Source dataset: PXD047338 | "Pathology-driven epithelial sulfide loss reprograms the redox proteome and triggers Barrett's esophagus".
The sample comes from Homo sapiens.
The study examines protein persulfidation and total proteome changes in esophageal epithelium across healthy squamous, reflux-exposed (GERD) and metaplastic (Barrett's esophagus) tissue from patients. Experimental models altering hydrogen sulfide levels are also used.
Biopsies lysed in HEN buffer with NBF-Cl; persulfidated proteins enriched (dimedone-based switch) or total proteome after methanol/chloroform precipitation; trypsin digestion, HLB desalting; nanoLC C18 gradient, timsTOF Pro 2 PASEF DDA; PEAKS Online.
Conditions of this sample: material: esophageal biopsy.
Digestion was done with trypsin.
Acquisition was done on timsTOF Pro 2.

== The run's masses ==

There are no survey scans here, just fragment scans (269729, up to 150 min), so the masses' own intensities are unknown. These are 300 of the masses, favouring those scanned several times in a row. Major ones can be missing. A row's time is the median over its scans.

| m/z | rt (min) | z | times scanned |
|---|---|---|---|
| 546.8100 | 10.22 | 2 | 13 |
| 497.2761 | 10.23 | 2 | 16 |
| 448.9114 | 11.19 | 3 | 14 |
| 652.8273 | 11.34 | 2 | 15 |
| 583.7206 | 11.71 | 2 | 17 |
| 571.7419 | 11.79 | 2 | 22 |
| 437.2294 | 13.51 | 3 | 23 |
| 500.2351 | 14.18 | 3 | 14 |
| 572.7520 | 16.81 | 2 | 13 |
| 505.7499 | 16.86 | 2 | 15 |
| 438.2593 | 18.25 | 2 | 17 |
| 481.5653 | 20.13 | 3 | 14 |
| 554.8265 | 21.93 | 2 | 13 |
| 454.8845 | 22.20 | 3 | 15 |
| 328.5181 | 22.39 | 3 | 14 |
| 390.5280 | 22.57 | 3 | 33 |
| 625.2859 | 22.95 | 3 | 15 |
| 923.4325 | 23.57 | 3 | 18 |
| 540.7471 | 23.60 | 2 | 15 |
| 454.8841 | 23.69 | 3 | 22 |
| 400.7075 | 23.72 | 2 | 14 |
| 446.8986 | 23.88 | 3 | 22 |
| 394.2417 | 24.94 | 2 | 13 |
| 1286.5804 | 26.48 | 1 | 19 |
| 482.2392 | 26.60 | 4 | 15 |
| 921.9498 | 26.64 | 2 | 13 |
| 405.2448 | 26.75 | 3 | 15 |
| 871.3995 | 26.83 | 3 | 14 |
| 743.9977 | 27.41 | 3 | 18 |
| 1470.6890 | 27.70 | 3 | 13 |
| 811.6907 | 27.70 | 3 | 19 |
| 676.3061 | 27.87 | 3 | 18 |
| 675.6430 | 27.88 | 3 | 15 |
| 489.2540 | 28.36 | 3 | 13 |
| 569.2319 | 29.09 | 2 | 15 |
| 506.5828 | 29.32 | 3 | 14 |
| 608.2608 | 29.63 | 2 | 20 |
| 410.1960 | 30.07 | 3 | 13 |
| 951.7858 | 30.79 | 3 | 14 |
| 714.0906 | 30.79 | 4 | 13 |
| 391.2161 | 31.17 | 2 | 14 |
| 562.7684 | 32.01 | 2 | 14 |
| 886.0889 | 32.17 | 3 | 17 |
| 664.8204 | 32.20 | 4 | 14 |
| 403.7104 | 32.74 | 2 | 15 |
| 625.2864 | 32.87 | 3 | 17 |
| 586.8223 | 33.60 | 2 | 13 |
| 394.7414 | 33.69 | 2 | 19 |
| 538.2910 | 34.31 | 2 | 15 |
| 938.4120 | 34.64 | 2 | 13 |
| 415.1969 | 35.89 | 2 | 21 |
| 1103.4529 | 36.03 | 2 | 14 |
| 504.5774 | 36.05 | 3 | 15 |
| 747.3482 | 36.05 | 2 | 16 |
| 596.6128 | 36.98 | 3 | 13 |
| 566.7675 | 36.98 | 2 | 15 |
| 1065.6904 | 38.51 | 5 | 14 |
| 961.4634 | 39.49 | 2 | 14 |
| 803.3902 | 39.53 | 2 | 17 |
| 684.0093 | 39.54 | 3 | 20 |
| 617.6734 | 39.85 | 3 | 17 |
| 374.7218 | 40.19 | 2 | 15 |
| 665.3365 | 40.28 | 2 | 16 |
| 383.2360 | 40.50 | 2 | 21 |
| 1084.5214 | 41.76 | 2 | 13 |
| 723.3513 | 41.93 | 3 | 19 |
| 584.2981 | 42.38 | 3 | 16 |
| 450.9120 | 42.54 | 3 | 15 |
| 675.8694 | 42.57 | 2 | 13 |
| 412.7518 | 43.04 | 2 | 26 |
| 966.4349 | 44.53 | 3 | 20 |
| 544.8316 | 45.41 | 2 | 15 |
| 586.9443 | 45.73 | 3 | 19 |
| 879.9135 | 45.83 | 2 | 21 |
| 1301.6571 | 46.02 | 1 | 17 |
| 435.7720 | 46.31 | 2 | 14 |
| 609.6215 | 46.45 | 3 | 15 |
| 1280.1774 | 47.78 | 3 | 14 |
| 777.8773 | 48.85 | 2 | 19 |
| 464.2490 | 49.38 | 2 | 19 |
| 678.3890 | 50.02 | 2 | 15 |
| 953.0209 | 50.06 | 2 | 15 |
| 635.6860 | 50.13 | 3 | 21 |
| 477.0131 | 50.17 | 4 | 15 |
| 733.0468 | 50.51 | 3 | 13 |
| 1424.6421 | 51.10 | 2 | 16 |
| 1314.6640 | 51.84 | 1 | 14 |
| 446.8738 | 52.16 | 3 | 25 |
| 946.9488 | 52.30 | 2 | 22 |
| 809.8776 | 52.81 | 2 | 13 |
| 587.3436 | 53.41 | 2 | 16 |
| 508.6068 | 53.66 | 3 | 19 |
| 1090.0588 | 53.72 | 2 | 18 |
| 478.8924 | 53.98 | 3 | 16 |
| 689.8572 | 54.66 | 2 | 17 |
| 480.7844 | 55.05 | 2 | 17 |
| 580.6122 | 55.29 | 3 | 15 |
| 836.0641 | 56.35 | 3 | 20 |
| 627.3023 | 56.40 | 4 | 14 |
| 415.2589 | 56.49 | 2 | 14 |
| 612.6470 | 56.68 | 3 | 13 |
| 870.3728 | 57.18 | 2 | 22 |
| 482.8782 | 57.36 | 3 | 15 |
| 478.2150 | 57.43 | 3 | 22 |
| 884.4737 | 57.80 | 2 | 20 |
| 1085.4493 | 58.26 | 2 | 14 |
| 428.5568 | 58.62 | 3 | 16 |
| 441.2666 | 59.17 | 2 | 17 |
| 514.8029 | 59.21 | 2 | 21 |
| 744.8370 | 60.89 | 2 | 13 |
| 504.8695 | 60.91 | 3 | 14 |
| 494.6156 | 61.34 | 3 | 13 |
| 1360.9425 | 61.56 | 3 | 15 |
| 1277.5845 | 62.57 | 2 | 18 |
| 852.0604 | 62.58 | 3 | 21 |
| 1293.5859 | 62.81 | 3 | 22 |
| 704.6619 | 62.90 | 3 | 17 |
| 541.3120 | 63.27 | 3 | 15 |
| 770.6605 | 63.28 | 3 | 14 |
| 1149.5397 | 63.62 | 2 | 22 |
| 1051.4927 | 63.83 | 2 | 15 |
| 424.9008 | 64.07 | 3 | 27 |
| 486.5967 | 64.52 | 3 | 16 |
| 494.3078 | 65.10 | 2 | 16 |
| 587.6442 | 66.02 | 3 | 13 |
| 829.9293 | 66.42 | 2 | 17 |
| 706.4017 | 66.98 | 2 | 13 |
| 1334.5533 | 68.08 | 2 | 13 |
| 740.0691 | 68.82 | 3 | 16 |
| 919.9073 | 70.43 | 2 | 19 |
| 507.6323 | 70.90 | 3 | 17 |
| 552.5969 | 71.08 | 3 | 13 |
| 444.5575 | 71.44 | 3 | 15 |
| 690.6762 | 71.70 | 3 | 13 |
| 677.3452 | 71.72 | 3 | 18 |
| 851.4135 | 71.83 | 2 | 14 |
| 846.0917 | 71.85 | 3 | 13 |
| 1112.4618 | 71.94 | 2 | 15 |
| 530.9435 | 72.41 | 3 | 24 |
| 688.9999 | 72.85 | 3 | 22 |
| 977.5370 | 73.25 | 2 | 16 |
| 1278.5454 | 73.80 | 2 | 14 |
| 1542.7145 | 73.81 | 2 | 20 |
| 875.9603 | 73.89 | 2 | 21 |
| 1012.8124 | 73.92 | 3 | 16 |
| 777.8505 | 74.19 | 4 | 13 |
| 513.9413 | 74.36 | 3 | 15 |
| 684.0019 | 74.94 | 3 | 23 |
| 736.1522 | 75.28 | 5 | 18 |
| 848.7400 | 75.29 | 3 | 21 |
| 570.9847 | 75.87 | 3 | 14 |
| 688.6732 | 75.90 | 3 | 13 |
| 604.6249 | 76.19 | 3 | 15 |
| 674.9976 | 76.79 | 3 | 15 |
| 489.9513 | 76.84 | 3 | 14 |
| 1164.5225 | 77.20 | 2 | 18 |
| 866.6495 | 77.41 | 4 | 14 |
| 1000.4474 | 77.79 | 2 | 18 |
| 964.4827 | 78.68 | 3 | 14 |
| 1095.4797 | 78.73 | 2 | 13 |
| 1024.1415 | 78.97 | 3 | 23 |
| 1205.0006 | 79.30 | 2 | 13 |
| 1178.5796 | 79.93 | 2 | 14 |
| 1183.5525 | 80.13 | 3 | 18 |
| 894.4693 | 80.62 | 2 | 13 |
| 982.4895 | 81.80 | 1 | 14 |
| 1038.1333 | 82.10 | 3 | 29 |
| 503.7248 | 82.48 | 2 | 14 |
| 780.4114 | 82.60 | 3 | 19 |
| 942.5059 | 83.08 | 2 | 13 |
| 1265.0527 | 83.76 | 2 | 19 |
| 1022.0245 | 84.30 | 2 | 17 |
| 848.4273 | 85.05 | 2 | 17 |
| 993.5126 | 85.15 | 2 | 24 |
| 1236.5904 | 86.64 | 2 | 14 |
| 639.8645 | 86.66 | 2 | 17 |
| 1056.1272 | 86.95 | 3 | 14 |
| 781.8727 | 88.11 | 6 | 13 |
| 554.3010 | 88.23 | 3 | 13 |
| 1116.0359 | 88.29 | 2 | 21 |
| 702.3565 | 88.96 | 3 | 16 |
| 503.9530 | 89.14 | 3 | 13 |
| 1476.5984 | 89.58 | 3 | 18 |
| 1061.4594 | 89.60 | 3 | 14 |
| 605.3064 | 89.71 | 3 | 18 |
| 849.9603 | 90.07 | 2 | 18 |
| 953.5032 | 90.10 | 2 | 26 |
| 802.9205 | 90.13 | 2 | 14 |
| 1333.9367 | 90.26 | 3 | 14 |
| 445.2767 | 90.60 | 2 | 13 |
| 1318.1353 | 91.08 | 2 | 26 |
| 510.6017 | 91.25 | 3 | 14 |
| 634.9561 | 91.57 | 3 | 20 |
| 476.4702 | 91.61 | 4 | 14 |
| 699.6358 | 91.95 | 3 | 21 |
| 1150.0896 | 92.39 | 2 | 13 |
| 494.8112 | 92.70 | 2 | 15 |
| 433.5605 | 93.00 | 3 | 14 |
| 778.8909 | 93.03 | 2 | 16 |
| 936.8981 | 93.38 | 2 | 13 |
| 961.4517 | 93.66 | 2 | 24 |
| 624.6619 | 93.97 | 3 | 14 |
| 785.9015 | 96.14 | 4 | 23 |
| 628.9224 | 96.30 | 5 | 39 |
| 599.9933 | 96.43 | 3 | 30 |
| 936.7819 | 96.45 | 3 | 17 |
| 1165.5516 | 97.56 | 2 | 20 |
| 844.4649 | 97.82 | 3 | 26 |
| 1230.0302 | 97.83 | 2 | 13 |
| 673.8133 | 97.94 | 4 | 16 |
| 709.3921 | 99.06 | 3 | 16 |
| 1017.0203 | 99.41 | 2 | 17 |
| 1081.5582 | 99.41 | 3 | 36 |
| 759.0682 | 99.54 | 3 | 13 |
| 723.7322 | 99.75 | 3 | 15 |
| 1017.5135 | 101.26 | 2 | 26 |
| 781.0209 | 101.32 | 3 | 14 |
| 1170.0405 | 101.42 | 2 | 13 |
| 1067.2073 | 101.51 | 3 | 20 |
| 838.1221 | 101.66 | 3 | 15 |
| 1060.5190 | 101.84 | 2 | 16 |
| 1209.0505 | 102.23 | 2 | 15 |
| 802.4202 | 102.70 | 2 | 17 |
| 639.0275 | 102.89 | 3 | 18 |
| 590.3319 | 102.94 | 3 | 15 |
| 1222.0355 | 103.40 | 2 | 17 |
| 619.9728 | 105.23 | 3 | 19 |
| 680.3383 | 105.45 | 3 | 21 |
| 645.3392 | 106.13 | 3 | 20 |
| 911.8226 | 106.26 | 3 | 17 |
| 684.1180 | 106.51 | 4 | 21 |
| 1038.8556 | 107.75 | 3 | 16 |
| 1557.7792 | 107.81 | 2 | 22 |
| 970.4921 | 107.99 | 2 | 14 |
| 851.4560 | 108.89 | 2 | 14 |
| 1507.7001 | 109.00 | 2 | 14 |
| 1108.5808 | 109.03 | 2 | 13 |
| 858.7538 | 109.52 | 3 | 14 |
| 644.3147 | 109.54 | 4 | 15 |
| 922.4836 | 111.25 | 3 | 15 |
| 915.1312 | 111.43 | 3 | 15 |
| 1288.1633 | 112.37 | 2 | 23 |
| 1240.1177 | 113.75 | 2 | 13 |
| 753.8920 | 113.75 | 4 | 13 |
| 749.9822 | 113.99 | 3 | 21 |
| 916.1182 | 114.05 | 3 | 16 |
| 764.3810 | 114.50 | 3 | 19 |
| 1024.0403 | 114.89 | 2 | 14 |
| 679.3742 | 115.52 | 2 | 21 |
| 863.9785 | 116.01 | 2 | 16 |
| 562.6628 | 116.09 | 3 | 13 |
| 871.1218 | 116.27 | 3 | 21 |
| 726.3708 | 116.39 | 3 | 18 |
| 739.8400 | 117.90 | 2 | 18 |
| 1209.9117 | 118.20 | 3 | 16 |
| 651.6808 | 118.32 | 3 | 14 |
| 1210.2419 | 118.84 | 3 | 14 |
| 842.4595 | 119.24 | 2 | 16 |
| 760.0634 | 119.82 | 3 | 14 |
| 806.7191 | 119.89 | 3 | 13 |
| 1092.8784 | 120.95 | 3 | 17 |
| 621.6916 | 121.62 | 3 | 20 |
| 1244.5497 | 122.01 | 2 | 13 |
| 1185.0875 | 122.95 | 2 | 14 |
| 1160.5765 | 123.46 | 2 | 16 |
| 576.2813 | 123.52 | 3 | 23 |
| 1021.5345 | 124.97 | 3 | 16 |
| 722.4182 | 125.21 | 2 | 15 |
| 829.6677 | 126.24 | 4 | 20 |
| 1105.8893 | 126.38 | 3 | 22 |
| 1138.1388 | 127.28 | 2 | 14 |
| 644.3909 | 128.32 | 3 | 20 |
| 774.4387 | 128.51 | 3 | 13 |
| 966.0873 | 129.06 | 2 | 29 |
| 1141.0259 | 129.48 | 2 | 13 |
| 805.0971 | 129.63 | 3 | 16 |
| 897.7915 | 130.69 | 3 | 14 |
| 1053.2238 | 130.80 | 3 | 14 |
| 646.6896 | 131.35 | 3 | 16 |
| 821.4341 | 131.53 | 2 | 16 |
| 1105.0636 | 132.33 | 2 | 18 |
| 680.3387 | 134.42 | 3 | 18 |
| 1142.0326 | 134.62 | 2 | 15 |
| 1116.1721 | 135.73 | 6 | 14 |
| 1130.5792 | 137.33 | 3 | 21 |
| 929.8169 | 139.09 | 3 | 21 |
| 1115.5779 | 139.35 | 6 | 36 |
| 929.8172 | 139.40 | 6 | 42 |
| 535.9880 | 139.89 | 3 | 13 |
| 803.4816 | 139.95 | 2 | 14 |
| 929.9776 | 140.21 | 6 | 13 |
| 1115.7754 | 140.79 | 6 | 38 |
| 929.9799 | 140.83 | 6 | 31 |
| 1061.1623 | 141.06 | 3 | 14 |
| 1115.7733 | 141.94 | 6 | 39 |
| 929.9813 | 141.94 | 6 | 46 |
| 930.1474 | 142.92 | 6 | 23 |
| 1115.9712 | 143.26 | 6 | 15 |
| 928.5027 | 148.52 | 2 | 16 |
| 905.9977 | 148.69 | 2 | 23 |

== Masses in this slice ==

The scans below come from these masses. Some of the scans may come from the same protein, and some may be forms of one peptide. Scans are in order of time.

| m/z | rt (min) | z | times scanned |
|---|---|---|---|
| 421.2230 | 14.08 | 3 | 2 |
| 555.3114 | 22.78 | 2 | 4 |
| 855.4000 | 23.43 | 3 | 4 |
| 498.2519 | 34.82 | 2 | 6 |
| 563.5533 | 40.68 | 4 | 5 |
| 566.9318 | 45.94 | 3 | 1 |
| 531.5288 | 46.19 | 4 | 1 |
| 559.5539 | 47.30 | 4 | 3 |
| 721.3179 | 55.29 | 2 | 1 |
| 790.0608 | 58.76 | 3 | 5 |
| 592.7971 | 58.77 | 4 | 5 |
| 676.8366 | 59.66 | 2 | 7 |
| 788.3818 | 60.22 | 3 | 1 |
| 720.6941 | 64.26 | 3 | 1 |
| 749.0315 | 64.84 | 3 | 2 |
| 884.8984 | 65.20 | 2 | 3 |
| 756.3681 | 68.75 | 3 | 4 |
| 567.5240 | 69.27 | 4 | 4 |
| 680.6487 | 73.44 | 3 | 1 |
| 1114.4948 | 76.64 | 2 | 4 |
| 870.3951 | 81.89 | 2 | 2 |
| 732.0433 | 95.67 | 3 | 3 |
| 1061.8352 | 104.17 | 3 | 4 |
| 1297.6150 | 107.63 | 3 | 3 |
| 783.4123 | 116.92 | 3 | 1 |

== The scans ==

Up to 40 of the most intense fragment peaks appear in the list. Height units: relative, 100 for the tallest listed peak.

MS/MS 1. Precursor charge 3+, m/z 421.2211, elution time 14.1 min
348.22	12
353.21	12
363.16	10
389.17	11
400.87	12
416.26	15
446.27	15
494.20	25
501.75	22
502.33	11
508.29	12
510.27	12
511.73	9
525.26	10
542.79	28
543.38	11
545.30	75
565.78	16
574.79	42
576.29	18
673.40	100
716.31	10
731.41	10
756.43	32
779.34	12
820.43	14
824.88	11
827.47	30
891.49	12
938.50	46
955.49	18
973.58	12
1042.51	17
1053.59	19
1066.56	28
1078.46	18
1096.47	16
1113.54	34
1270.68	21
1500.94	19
Ions assigned:
- y5, 673.40
- y4, 545.30
- y9++, 574.79
- y6-CH4SO, 756.43
- y7-CH4SO, 827.47
- y9-CH4SO++, 542.79
- y8-NH3++, 501.75
- y9-H2O++, 565.78
- y3, 416.26
- y6, 820.43
- y7, 891.49
- y8++, 510.27
Match: LEQAM(+15.99)KEIQR
Probability correct: 0.99
Next best: none in contention
Protein: Nucleoprotein TPR (TPR, P12270)

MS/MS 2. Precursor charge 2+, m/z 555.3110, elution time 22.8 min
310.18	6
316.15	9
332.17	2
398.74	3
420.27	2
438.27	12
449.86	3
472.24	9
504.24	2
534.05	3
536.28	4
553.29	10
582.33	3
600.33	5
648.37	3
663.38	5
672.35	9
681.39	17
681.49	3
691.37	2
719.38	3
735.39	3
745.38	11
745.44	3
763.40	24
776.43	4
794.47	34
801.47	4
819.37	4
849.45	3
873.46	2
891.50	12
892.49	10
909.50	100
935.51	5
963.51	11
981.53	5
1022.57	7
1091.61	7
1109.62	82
Ions assigned:
- y7, 909.50
- parent, 1109.62
- y6, 794.47
- y5, 681.39
- y7-H2O, 891.50
- y3, 438.27
- b8, 963.51
- y7-NH3, 892.49
- y4, 553.29
- b6, 672.35
- b3, 316.15
- int. DLKD, 472.24
- y8, 1022.57
- y2, 310.18
- y5-H2O, 663.38
- y4-NH3, 536.28
Match: SIDLKDKYK
Probability correct: 0.99
Next best: none in contention
Protein: 60 kDa heat shock protein, mitochondrial (HSPD1, P10809)

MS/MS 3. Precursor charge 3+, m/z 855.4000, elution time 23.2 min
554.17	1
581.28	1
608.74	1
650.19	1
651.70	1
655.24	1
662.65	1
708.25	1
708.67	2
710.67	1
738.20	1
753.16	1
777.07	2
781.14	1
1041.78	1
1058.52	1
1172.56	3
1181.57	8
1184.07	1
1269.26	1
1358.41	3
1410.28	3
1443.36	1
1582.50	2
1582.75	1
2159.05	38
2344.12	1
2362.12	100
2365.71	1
Ions assigned: none made
Match: no peptide assigned

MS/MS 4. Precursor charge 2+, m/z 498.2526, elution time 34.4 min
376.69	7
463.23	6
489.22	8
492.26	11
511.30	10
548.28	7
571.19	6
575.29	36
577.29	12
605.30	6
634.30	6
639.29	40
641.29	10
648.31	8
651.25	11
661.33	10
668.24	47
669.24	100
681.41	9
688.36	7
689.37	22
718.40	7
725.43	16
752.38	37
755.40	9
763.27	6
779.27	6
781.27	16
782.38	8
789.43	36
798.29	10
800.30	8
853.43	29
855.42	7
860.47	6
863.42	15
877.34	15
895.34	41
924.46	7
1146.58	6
Ions assigned:
- y5, 639.29
- y6, 752.38
- y5-CH4SO, 575.29
- y7-CH4SO, 789.43
- y7, 853.43
- y4, 492.26
- y8, 924.46
- y6++, 376.69
- y8-CH4SO, 860.47
Match: AATLM(+15.99)M(+15.99)LGR
Probability correct: 0.99
Next best: none in contention
Protein: DnaJ homolog subfamily C member 7 (DNAJC7, Q99615)

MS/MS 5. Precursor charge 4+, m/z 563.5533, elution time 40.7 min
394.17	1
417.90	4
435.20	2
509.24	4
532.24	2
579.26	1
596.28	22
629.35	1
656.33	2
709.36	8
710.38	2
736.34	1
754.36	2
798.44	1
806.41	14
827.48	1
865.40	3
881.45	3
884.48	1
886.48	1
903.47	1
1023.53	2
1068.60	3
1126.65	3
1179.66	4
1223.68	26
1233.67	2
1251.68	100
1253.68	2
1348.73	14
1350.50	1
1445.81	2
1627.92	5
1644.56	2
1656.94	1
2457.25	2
Ions assigned:
- b11, 1251.68
- a11, 1223.68
- y6, 596.28
- b12, 1348.73
- y8, 806.41
- y7, 709.36
- b11+++, 417.90
- y5, 509.24
- b11-H2O, 1233.67
- y19+++, 656.33
- y9, 903.47
- y6-NH3, 579.26
Match: KREEAP(+15.99)SLRPAPPPISGGGYR
Probability correct: 0.20
Next best: KREEAPSLRP(+15.99)APPPISGGGYR - 0.20; none of these - 0.60
The fragments leave the site open.
Protein: Fibrinogen beta chain (FGB, P02675), if the peptide is right

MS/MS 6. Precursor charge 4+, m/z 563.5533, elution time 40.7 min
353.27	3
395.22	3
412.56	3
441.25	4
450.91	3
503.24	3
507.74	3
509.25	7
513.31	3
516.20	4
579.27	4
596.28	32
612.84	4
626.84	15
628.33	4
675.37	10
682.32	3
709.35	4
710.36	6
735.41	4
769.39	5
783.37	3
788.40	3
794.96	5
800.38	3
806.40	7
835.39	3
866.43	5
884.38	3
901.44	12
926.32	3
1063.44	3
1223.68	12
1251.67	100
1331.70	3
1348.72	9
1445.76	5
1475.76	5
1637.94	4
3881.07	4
Ions assigned:
- b11, 1251.67
- y6, 596.28
- a11, 1223.68
- b12, 1348.72
- y5, 509.25
- y8, 806.40
- b13, 1445.76
- y7, 709.35
- b15-H2O, 1637.94
- y8-H2O, 788.40
- int. PPIS, 395.22
- b12-NH3, 1331.70
Match: KREEAPSLRP(+15.99)APPPISGGGYR
Probability correct: 0.15
Next best: KREEAP(+15.99)SLRPAPPPISGGGYR - 0.15; none of these - 0.70
The fragments leave the site open.
Protein: Fibrinogen beta chain (FGB, P02675), if the peptide is right

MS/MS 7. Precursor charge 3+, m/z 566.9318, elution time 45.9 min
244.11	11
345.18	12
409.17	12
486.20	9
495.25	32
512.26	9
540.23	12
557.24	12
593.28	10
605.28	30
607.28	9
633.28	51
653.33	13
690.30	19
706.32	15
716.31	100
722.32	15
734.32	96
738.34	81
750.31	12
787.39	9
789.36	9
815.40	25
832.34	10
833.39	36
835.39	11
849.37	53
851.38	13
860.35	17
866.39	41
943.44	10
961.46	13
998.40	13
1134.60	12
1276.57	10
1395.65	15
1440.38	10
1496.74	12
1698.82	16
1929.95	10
Ions assigned:
- b7-H2O, 716.31
- b7, 734.32
- y6, 738.34
- y7-NH3, 849.37
- b6, 633.28
- y7, 866.39
- b8, 833.39
- y4, 495.25
- a6, 605.28
- b8-H2O, 815.40
- b9, 961.46
- b9-H2O, 943.44
- y5-NH3, 607.28
- b5, 486.20
Match: AHYGGFTVQNEANKY
Probability correct: 0.90
Next best: none in contention
Protein: Fibrinogen beta chain (FGB, P02675)

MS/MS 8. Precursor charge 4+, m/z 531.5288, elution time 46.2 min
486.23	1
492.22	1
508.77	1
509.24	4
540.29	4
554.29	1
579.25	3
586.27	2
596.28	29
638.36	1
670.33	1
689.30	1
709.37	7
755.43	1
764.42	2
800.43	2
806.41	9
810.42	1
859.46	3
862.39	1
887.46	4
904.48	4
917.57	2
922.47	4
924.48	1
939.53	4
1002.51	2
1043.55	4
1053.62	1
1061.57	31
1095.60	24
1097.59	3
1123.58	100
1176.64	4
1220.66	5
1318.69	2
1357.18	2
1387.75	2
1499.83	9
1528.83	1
Ions assigned:
- b10, 1123.58
- y6, 596.28
- a10, 1095.60
- y8, 806.41
- y7, 709.37
- b11, 1220.66
- y5, 509.24
- b8-NH3, 922.47
- y6-NH3, 579.25
- b14++, 764.42
- y5-NH3, 492.22
- b4, 486.23
- int. PSLRP(+15.99)A, 638.36
- b6, 670.33
Match: REEAPSLRP(+15.99)APPPISGGGYR
Probability correct: 0.20
Next best: REEAPSLRPAPP(+15.99)PISGGGYR - 0.05; REEAPSLRPAP(+15.99)PPISGGGYR - 0.05; none of these - 0.70
The fragments leave the site open.
Protein: Fibrinogen beta chain (FGB, P02675), if the peptide is right

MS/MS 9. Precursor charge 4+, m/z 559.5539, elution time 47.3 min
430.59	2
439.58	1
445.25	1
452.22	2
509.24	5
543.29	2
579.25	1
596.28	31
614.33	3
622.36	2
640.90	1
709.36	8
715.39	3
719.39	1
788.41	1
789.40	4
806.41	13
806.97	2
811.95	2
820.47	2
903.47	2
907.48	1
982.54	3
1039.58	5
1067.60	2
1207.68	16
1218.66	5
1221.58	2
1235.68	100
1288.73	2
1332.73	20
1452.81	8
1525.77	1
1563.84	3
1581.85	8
Ions assigned:
- b11, 1235.68
- y6, 596.28
- b12, 1332.73
- a11, 1207.68
- y8, 806.41
- y7, 709.36
- y5, 509.24
- b11-NH3, 1218.66
- b13++, 715.39
- b5, 614.33
- y9, 903.47
- int. PSLRPA, 622.36
- b4, 543.29
- y4, 452.22
- b15-NH3++, 811.95
- b15++, 820.47
- b9, 1067.60
- y8-H2O, 788.41
- y6-NH3, 579.25
- y14++, 719.39
Match: KREEAPSLRPAPPPISGGGYR
Probability correct: 0.99
Next best: none in contention
Protein: Fibrinogen beta chain (FGB, P02675)

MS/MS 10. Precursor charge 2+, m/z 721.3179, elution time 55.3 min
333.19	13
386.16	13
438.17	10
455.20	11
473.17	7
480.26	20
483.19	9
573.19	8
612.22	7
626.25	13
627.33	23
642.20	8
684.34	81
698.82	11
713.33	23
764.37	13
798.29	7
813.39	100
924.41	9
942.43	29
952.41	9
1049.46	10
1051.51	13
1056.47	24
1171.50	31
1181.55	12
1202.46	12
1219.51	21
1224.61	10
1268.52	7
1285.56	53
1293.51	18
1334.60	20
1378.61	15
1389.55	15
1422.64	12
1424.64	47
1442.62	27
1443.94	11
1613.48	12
Ions assigned:
- y7, 813.39
- y6, 684.34
- y11, 1285.56
- y10, 1171.50
- y8, 942.43
- y9, 1056.47
- y5, 627.33
- y4, 480.26
- y3, 333.19
- b4, 386.16
- y8-H2O, 924.41
- b5-NH3, 483.19
- y11-NH3, 1268.52
- b6-NH3, 612.22
- b8-NH3, 798.29
Match: GVNDNEEGFFSAR
Probability correct: 0.99
Next best: none in contention
Protein: Fibrinogen beta chain (FGB, P02675)

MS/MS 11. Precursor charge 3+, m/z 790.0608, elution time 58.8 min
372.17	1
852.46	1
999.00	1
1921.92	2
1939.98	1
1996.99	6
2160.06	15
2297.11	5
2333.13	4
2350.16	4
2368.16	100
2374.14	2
Ions assigned:
- parent, 2368.16
- y19, 2160.06
- y18, 1996.99
- y20, 2297.11
- b17, 1921.92
- y18++, 999.00
- y17, 1939.98
Match: AHYGGFTVQNEANKYQISVNK
Probability correct: 0.90
Next best: none in contention
Protein: Fibrinogen beta chain (FGB, P02675)

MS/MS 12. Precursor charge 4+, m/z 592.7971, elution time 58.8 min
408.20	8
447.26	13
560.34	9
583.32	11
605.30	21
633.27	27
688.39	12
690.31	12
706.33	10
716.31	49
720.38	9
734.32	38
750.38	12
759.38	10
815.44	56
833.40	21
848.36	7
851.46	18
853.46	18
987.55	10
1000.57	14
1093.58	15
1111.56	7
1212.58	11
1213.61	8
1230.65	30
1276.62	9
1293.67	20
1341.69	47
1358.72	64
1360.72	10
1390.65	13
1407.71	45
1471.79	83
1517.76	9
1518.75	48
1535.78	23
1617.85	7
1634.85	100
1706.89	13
Against scan 7, this peptide measures about 669.39 Da heavier. Shared peaks include scan 7's b6, b7 and b8. Shifted by that mass: that scan's y6 to 1407.71 (y12 here), y7 to 1535.78 (y13 here).
Ions assigned:
- y14, 1634.85
- b7-H2O, 716.31
- y13-NH3, 1518.75
- y12, 1407.71
- b7, 734.32
- b6, 633.27
- y13, 1535.78
- b8, 833.40
- y11, 1293.67
- y7, 851.46
- y9, 1093.58
- y4, 447.26
- y6, 688.39
- a7, 706.33
- y13-H2O++, 759.38
- y13-H2O, 1517.76
- y5, 560.34
- y14-NH3, 1617.85
Match: AHYGGFTVQNEANKYQISVNK
Probability correct: 0.99
Next best: none in contention
Protein: Fibrinogen beta chain (FGB, P02675)
Probably mixed in: AAYLQETGKPLDETLK [z=3] - y7 815.44, y9 1000.57, y11 1230.65, y12 1358.72, y13 1471.79

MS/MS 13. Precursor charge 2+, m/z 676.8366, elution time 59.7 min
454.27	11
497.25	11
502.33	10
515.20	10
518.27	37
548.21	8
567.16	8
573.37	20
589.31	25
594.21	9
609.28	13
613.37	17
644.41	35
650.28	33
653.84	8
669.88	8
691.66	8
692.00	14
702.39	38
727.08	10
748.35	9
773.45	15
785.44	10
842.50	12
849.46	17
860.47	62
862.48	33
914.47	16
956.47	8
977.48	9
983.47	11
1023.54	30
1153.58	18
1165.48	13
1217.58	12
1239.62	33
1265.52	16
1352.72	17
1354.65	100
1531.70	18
Ions assigned:
- y6, 702.39
- y4, 518.27
- y5, 589.31
- y4-CH4SO, 454.27
- y7-CH4SO, 785.44
Match: FLNEM(+15.99)IAPVM(+15.99)R
Probability correct: 0.90
Next best: none in contention
Protein: Prenylcysteine oxidase 1 (PCYOX1, Q9UHG3)

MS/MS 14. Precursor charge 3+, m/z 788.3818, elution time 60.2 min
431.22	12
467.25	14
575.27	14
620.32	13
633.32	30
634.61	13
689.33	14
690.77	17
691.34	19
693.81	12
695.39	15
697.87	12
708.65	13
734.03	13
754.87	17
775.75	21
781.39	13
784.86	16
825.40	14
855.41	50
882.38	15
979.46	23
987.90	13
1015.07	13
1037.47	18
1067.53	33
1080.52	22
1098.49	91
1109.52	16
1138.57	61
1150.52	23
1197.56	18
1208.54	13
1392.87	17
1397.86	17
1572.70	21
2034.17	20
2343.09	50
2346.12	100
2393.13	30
Ions assigned:
- y9, 1098.49
- y7, 855.41
- b11++, 633.32
- y10, 1197.56
- b13++, 754.87
Match: (-17.03)-QKQVKDNENVVNEYSSELEK
Probability correct: 0.60
Next best: none of these - 0.40
Protein: Fibrinogen beta chain (FGB, P02675), if the peptide is right

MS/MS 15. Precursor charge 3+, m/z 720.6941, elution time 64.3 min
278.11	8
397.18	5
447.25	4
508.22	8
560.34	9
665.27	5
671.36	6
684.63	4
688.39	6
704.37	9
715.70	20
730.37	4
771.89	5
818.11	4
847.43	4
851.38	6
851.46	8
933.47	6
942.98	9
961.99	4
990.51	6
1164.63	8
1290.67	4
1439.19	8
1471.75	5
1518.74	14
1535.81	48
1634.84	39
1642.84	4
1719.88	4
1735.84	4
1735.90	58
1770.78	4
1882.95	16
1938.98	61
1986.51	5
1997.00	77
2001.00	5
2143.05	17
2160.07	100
Relative to scan 12, this peptide measures about 208.10 Da lighter. The peaks in common include scan 12's y4, y5, y6, y7, y13 and y14.
Ions assigned:
- parent, 2160.07
- y18, 1997.00
- y15, 1735.90
- y13, 1535.81
- y14, 1634.84
- y16, 1882.95
- y13-NH3, 1518.74
- y12++, 704.37
- y5, 560.34
- y10, 1164.63
- b3, 278.11
- y7, 851.46
- b5-H2O, 508.22
- y6-NH3, 671.36
- y18-NH3++, 990.51
- y6, 688.39
- y16-NH3++, 933.47
- y17-NH3++, 961.99
- y4, 447.25
Match: YGGFTVQNEANKYQISVNK
Probability correct: 0.99
Next best: none in contention
Protein: Fibrinogen beta chain (FGB, P02675)

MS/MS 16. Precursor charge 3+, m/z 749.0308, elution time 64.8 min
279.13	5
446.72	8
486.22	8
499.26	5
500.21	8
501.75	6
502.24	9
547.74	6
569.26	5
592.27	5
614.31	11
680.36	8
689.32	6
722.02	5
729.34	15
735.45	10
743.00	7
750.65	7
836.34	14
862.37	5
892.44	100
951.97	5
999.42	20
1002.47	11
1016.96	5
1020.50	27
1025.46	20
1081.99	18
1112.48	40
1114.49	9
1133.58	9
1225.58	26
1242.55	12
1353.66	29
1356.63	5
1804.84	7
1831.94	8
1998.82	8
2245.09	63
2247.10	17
Ions assigned:
- y8, 892.44
- b10, 1112.48
- b12, 1353.66
- y9, 1020.50
- b11, 1225.58
- b9, 999.42
- b8, 836.34
- int. PDSSVK, 614.31
- y9-NH3++, 502.24
- y10, 1133.58
- y6, 680.36
- b9++, 500.21
- int. PDSSV, 486.22
- y8++, 446.72
- y9-H2O++, 501.75
- b7, 689.32
- b10-H2O++, 547.74
- y2, 279.13
Match: KGGETSEM(+15.99)YLIQPDSSVKPY
Probability correct: 0.90
Next best: none in contention
Protein: Fibrinogen beta chain (FGB, P02675)

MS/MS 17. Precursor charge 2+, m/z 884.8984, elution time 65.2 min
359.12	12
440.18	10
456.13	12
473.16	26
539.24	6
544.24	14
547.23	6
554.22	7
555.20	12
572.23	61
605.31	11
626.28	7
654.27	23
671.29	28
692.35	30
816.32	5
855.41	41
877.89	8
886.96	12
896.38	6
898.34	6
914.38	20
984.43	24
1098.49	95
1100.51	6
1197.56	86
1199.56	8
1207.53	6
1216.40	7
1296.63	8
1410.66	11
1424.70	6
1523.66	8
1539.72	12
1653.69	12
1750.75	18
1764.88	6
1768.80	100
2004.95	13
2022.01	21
Ions assigned:
- y9, 1098.49
- y10, 1197.56
- b5, 572.23
- y7, 855.41
- y6, 692.35
- b6, 671.29
- b4, 473.16
- y8, 984.43
- b6-NH3, 654.27
- b8, 914.38
- a5, 544.24
- b5-NH3, 555.20
- b4-NH3, 456.13
- y13, 1539.72
- b3, 359.12
- y5, 605.31
- y12, 1410.66
- y11, 1296.63
- b5-H2O, 554.22
- b8-H2O, 896.38
Match: DNENVVNEYSSELEK
Probability correct: 0.99
Next best: none in contention
Protein: Fibrinogen beta chain (FGB, P02675)

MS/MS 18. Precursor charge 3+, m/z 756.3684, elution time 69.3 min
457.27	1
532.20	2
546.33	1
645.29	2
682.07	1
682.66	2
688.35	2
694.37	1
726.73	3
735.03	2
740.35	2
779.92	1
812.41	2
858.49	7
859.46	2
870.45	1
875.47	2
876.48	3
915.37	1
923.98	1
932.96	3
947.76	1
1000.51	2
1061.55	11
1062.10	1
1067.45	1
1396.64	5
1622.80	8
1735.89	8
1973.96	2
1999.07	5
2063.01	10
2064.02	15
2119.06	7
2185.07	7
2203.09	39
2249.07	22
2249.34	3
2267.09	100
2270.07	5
Ions assigned:
- parent, 2267.09
- y17 13C, 2064.02
- y17, 2063.01
- y14, 1735.89
- y13, 1622.80
- y11, 1396.64
- y15++, 932.96
- b7-H2O, 740.35
- y7-NH3, 875.47
- parent-CH4SO+++, 735.03
- y14-H2O++, 859.46
- b5, 532.20
- b6, 645.29
- b9, 1000.51
- y17+++, 688.35
- y5, 546.33
- b7-CH4SO, 694.37
Match: M(+15.99)GPTELLIEMEDW(+31.99)KGDKVK
Probability correct: 0.20
Next best: M(+15.99)GPTELLIEM(+31.99)EDWKGDKVK - 0.15; none of these - 0.65
The fragments leave the site open.
Protein: Fibrinogen beta chain (FGB, P02675), if the peptide is right

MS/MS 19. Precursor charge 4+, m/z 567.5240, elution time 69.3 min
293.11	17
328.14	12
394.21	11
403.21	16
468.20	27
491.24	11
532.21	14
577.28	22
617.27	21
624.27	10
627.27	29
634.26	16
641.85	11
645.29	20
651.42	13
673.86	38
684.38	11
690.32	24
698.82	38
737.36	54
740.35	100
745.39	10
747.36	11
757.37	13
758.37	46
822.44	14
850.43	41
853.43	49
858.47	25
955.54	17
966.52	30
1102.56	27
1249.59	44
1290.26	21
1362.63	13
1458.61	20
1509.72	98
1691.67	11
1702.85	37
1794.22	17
Ions assigned:
- y12, 1509.72
- b8-H2O, 853.43
- b7, 758.37
- y10-H2O, 1249.59
- y11++, 698.82
- b6-H2O, 627.27
- y11-NH3++, 690.32
- b6, 645.29
- b5, 532.21
Match: M(+15.99)GPTELLIEM(+31.99)EDWKGDKVK
Probability correct: 0.20
Next best: M(+15.99)GPTELLIEMEDW(+31.99)KGDKVK - 0.10; none of these - 0.70
The fragments leave the site open.
Protein: Fibrinogen beta chain (FGB, P02675), if the peptide is right

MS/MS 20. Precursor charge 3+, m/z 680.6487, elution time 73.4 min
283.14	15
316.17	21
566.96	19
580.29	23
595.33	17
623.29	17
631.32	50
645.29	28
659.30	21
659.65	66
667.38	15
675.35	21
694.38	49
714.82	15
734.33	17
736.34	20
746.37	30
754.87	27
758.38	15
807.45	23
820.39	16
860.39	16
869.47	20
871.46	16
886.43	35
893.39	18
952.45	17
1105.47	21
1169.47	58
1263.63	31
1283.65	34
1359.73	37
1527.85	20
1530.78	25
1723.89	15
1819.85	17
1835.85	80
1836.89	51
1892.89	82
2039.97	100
Ions assigned:
- y16, 1892.89
- y15, 1835.85
- y9, 1169.47
- b7-CH4SO, 694.38
- b6, 645.29
- y12++, 754.87
- y7-NH3, 860.39
- b8, 871.46
- b7, 758.38
Match: M(+15.99)GPTELLIEM(+31.99)EDWKGDK
Probability correct: 0.25
Next best: M(+15.99)GPTELLIEMEDW(+31.99)KGDK - 0.10; MGP(+15.99)TELLIEM(+31.99)EDWKGDK - 0.05; none of these - 0.60
The fragments leave the site open.
Protein: Fibrinogen beta chain (FGB, P02675), if the peptide is right

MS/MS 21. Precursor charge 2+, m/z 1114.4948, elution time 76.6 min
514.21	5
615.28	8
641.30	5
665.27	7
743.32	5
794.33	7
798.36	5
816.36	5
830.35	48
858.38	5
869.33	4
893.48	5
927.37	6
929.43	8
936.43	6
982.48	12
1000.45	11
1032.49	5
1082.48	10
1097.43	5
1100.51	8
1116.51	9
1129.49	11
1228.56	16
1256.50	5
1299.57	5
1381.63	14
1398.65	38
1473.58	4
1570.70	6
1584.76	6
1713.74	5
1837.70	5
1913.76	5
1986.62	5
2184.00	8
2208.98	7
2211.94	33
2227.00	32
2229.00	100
Ions assigned:
- y8, 830.35
- b13, 1398.65
- b11, 1228.56
- b13-NH3, 1381.63
- b9, 1000.45
- y11, 1129.49
- b10-NH3, 1082.48
- y9, 929.43
- y15, 1570.70
- b12, 1299.57
- y7, 743.32
- y5, 514.21
Match: NSVDELNNNVEAVSQTSSSSF
Probability correct: 0.90
Next best: none in contention
Protein: Fibrinogen beta chain (FGB, P02675)

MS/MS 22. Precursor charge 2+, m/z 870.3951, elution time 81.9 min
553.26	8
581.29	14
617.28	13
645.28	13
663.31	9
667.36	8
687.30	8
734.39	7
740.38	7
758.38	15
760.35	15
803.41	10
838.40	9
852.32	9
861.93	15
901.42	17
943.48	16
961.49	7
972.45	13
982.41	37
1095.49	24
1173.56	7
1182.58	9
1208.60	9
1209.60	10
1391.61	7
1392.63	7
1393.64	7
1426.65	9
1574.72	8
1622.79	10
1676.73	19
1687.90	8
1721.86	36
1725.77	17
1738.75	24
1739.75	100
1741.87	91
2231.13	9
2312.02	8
Ions assigned:
- y7, 982.41
- y8, 1095.49
- b7, 758.38
- b6, 645.28
- y9 13C, 1209.60
- y9, 1208.60
- y6-NH3, 852.32
- y13-H2O, 1574.72
- b7-H2O, 740.38
Match: M(+15.99)GPTELLIEM(+31.99)EDWK
Probability correct: 0.20
Next best: M(+15.99)GPTELLIEMEDW(+31.99)K - 0.10; none of these - 0.70
The fragments leave the site open.
Protein: Fibrinogen beta chain (FGB, P02675), if the peptide is right

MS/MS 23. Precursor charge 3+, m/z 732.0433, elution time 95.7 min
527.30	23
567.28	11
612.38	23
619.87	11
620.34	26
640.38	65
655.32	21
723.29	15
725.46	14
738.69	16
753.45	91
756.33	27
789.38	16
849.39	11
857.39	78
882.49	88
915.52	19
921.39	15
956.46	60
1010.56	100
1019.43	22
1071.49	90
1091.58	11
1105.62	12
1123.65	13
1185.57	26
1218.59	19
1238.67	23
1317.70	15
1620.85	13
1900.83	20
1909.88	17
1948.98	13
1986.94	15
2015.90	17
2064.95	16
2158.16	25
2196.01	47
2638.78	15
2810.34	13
Ions assigned:
- b8, 1010.56
- b6, 753.45
- y9, 1071.49
- b7, 882.49
- y7, 857.39
- b5, 640.38
- y8, 956.46
- y6, 756.33
- a5, 612.38
- b10, 1238.67
- b4, 527.30
- a6, 725.46
- b9, 1123.65
- b9-H2O, 1105.62
Match: RIQEIIEQLDVTTSEYEK
Probability correct: 0.99
Next best: none in contention
Protein: 60 kDa heat shock protein, mitochondrial (HSPD1, P10809)

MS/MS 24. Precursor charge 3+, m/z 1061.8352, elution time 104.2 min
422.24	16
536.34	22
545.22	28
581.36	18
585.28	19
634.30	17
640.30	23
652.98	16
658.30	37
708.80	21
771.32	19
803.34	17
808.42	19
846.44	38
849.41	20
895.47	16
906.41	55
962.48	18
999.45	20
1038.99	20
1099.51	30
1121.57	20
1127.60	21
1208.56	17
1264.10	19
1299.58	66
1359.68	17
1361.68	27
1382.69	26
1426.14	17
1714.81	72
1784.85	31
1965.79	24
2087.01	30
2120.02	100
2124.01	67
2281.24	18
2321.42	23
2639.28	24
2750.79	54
Ions assigned:
- b12, 1299.58
- y6, 846.44
- b10, 1099.51
- b5, 545.22
- y23, 2639.28
- b6-H2O, 640.30
- y8, 1121.57
Match: NSVDELNNNVEAVSQTSSSSFQYM(+15.99)YLLK
Probability correct: 0.90
Next best: none in contention
Protein: Fibrinogen beta chain (FGB, P02675)

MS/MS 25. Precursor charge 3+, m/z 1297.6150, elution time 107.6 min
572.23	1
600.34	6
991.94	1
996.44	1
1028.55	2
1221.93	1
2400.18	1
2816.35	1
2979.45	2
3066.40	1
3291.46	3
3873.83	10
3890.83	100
Ions assigned:
- y5, 600.34
- y9, 1028.55
- b5, 572.23
Match: DNENVVNEYSSELEKHQLYIDE(+14.02)TVNSNIPTNLR
Probability correct: 0.05
Next best: DNENVVNEYSSE(+14.02)LEKHQLYIDETVNSNIPTNLR - 0.05; DNENVVNE(+14.02)YSSELEKHQLYIDETVNSNIPTNLR - 0.05; DNENVVNEYSSELE(+14.02)KHQLYIDETVNSNIPTNLR - 0.05; none of these - 0.80
The fragments leave the site open.
Protein: Fibrinogen beta chain (FGB, P02675), if the peptide is right

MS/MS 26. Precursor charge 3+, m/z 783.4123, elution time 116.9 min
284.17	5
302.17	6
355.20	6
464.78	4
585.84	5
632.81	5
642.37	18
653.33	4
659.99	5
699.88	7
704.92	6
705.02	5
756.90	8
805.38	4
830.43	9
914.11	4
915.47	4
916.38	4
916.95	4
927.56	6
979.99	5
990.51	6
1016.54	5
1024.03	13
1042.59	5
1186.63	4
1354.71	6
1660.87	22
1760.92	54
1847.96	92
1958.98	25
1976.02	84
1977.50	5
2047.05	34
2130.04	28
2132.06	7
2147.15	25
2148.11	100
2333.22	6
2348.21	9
Ions assigned:
- y18, 2148.11
- y15, 1847.96
- y16, 1976.02
- y14, 1760.92
- y17, 2047.05
- y16-NH3, 1958.98
- y10++, 642.37
- y17++, 1024.03
- y13++, 830.43
- parent, 2348.21
- y12++, 756.90
- y11++, 699.88
- b4-H2O, 355.20
- b3, 302.17
- y7, 927.56
- y16-NH3++, 979.99
- y8, 1042.59
- b3-H2O, 284.17
- y9++, 585.84
- y15-H2O++, 915.47
Match: SITAQSTFNDLQDLREQILR
Probability correct: 0.99
Next best: none in contention
Protein: Ras-related protein Rap-1b (RAP1B, P61224) (or a close relative)

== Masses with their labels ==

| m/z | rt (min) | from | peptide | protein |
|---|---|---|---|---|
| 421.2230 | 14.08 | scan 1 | LEQAM(+15.99)KEIQR | TPR |
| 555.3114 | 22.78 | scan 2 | SIDLKDKYK | HSPD1 |
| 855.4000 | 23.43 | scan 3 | unknown | - |
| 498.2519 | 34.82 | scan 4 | AATLM(+15.99)M(+15.99)LGR | DNAJC7 |
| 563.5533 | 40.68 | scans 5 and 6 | KREEAP(+15.99)SLRPAPPPISGGGYR (only a guess) | FGB, if the peptide is right |
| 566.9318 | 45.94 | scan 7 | AHYGGFTVQNEANKY | FGB |
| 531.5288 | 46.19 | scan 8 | REEAPSLRP(+15.99)APPPISGGGYR (only a guess) | FGB, if the peptide is right |
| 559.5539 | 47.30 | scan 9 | KREEAPSLRPAPPPISGGGYR | FGB |
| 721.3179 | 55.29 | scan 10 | GVNDNEEGFFSAR | FGB |
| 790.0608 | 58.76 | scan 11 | AHYGGFTVQNEANKYQISVNK | FGB |
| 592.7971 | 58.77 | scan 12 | AHYGGFTVQNEANKYQISVNK | FGB |
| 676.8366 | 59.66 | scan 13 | FLNEM(+15.99)IAPVM(+15.99)R | PCYOX1 |
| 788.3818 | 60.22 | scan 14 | (-17.03)-QKQVKDNENVVNEYSSELEK (uncertain) | FGB, if the peptide is right |
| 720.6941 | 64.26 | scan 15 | YGGFTVQNEANKYQISVNK | FGB |
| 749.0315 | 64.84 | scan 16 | KGGETSEM(+15.99)YLIQPDSSVKPY | FGB |
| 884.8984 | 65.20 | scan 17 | DNENVVNEYSSELEK | FGB |
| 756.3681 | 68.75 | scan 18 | M(+15.99)GPTELLIEMEDW(+31.99)KGDKVK (only a guess) | FGB, if the peptide is right |
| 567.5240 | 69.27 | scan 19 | M(+15.99)GPTELLIEM(+31.99)EDWKGDKVK (only a guess) | FGB, if the peptide is right |
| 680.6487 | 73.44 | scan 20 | M(+15.99)GPTELLIEM(+31.99)EDWKGDK (only a guess) | FGB, if the peptide is right |
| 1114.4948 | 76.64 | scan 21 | NSVDELNNNVEAVSQTSSSSF | FGB |
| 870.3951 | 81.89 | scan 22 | M(+15.99)GPTELLIEM(+31.99)EDWK (only a guess) | FGB, if the peptide is right |
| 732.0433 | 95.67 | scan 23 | RIQEIIEQLDVTTSEYEK | HSPD1 |
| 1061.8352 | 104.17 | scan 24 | NSVDELNNNVEAVSQTSSSSFQYM(+15.99)YLLK | FGB |
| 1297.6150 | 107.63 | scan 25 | DNENVVNEYSSELEKHQLYIDE(+14.02)TVNSNIPTNLR (only a guess) | FGB, if the peptide is right |
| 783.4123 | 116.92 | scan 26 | SITAQSTFNDLQDLREQILR | RAP1B (or a close relative) |

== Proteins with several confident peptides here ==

- Scans 2 and 23: 2 peptides of 60 kDa heat shock protein, mitochondrial (HSPD1, P10809). These scans cover residues 83-91 and 370-387 of its 573 residues.
- Scans 7, 9, 10, 11, 12, 15, 16, 17, 21 and 24: 9 peptides of Fibrinogen beta chain (FGB, P02675). These scans cover residues 32-44, 52-72, 125-152, 164-178, 247-266 and 354-374 of its 491 residues. Scans 5, 6, 8, 14, 18, 19, 20, 22 and 25 may belong here too.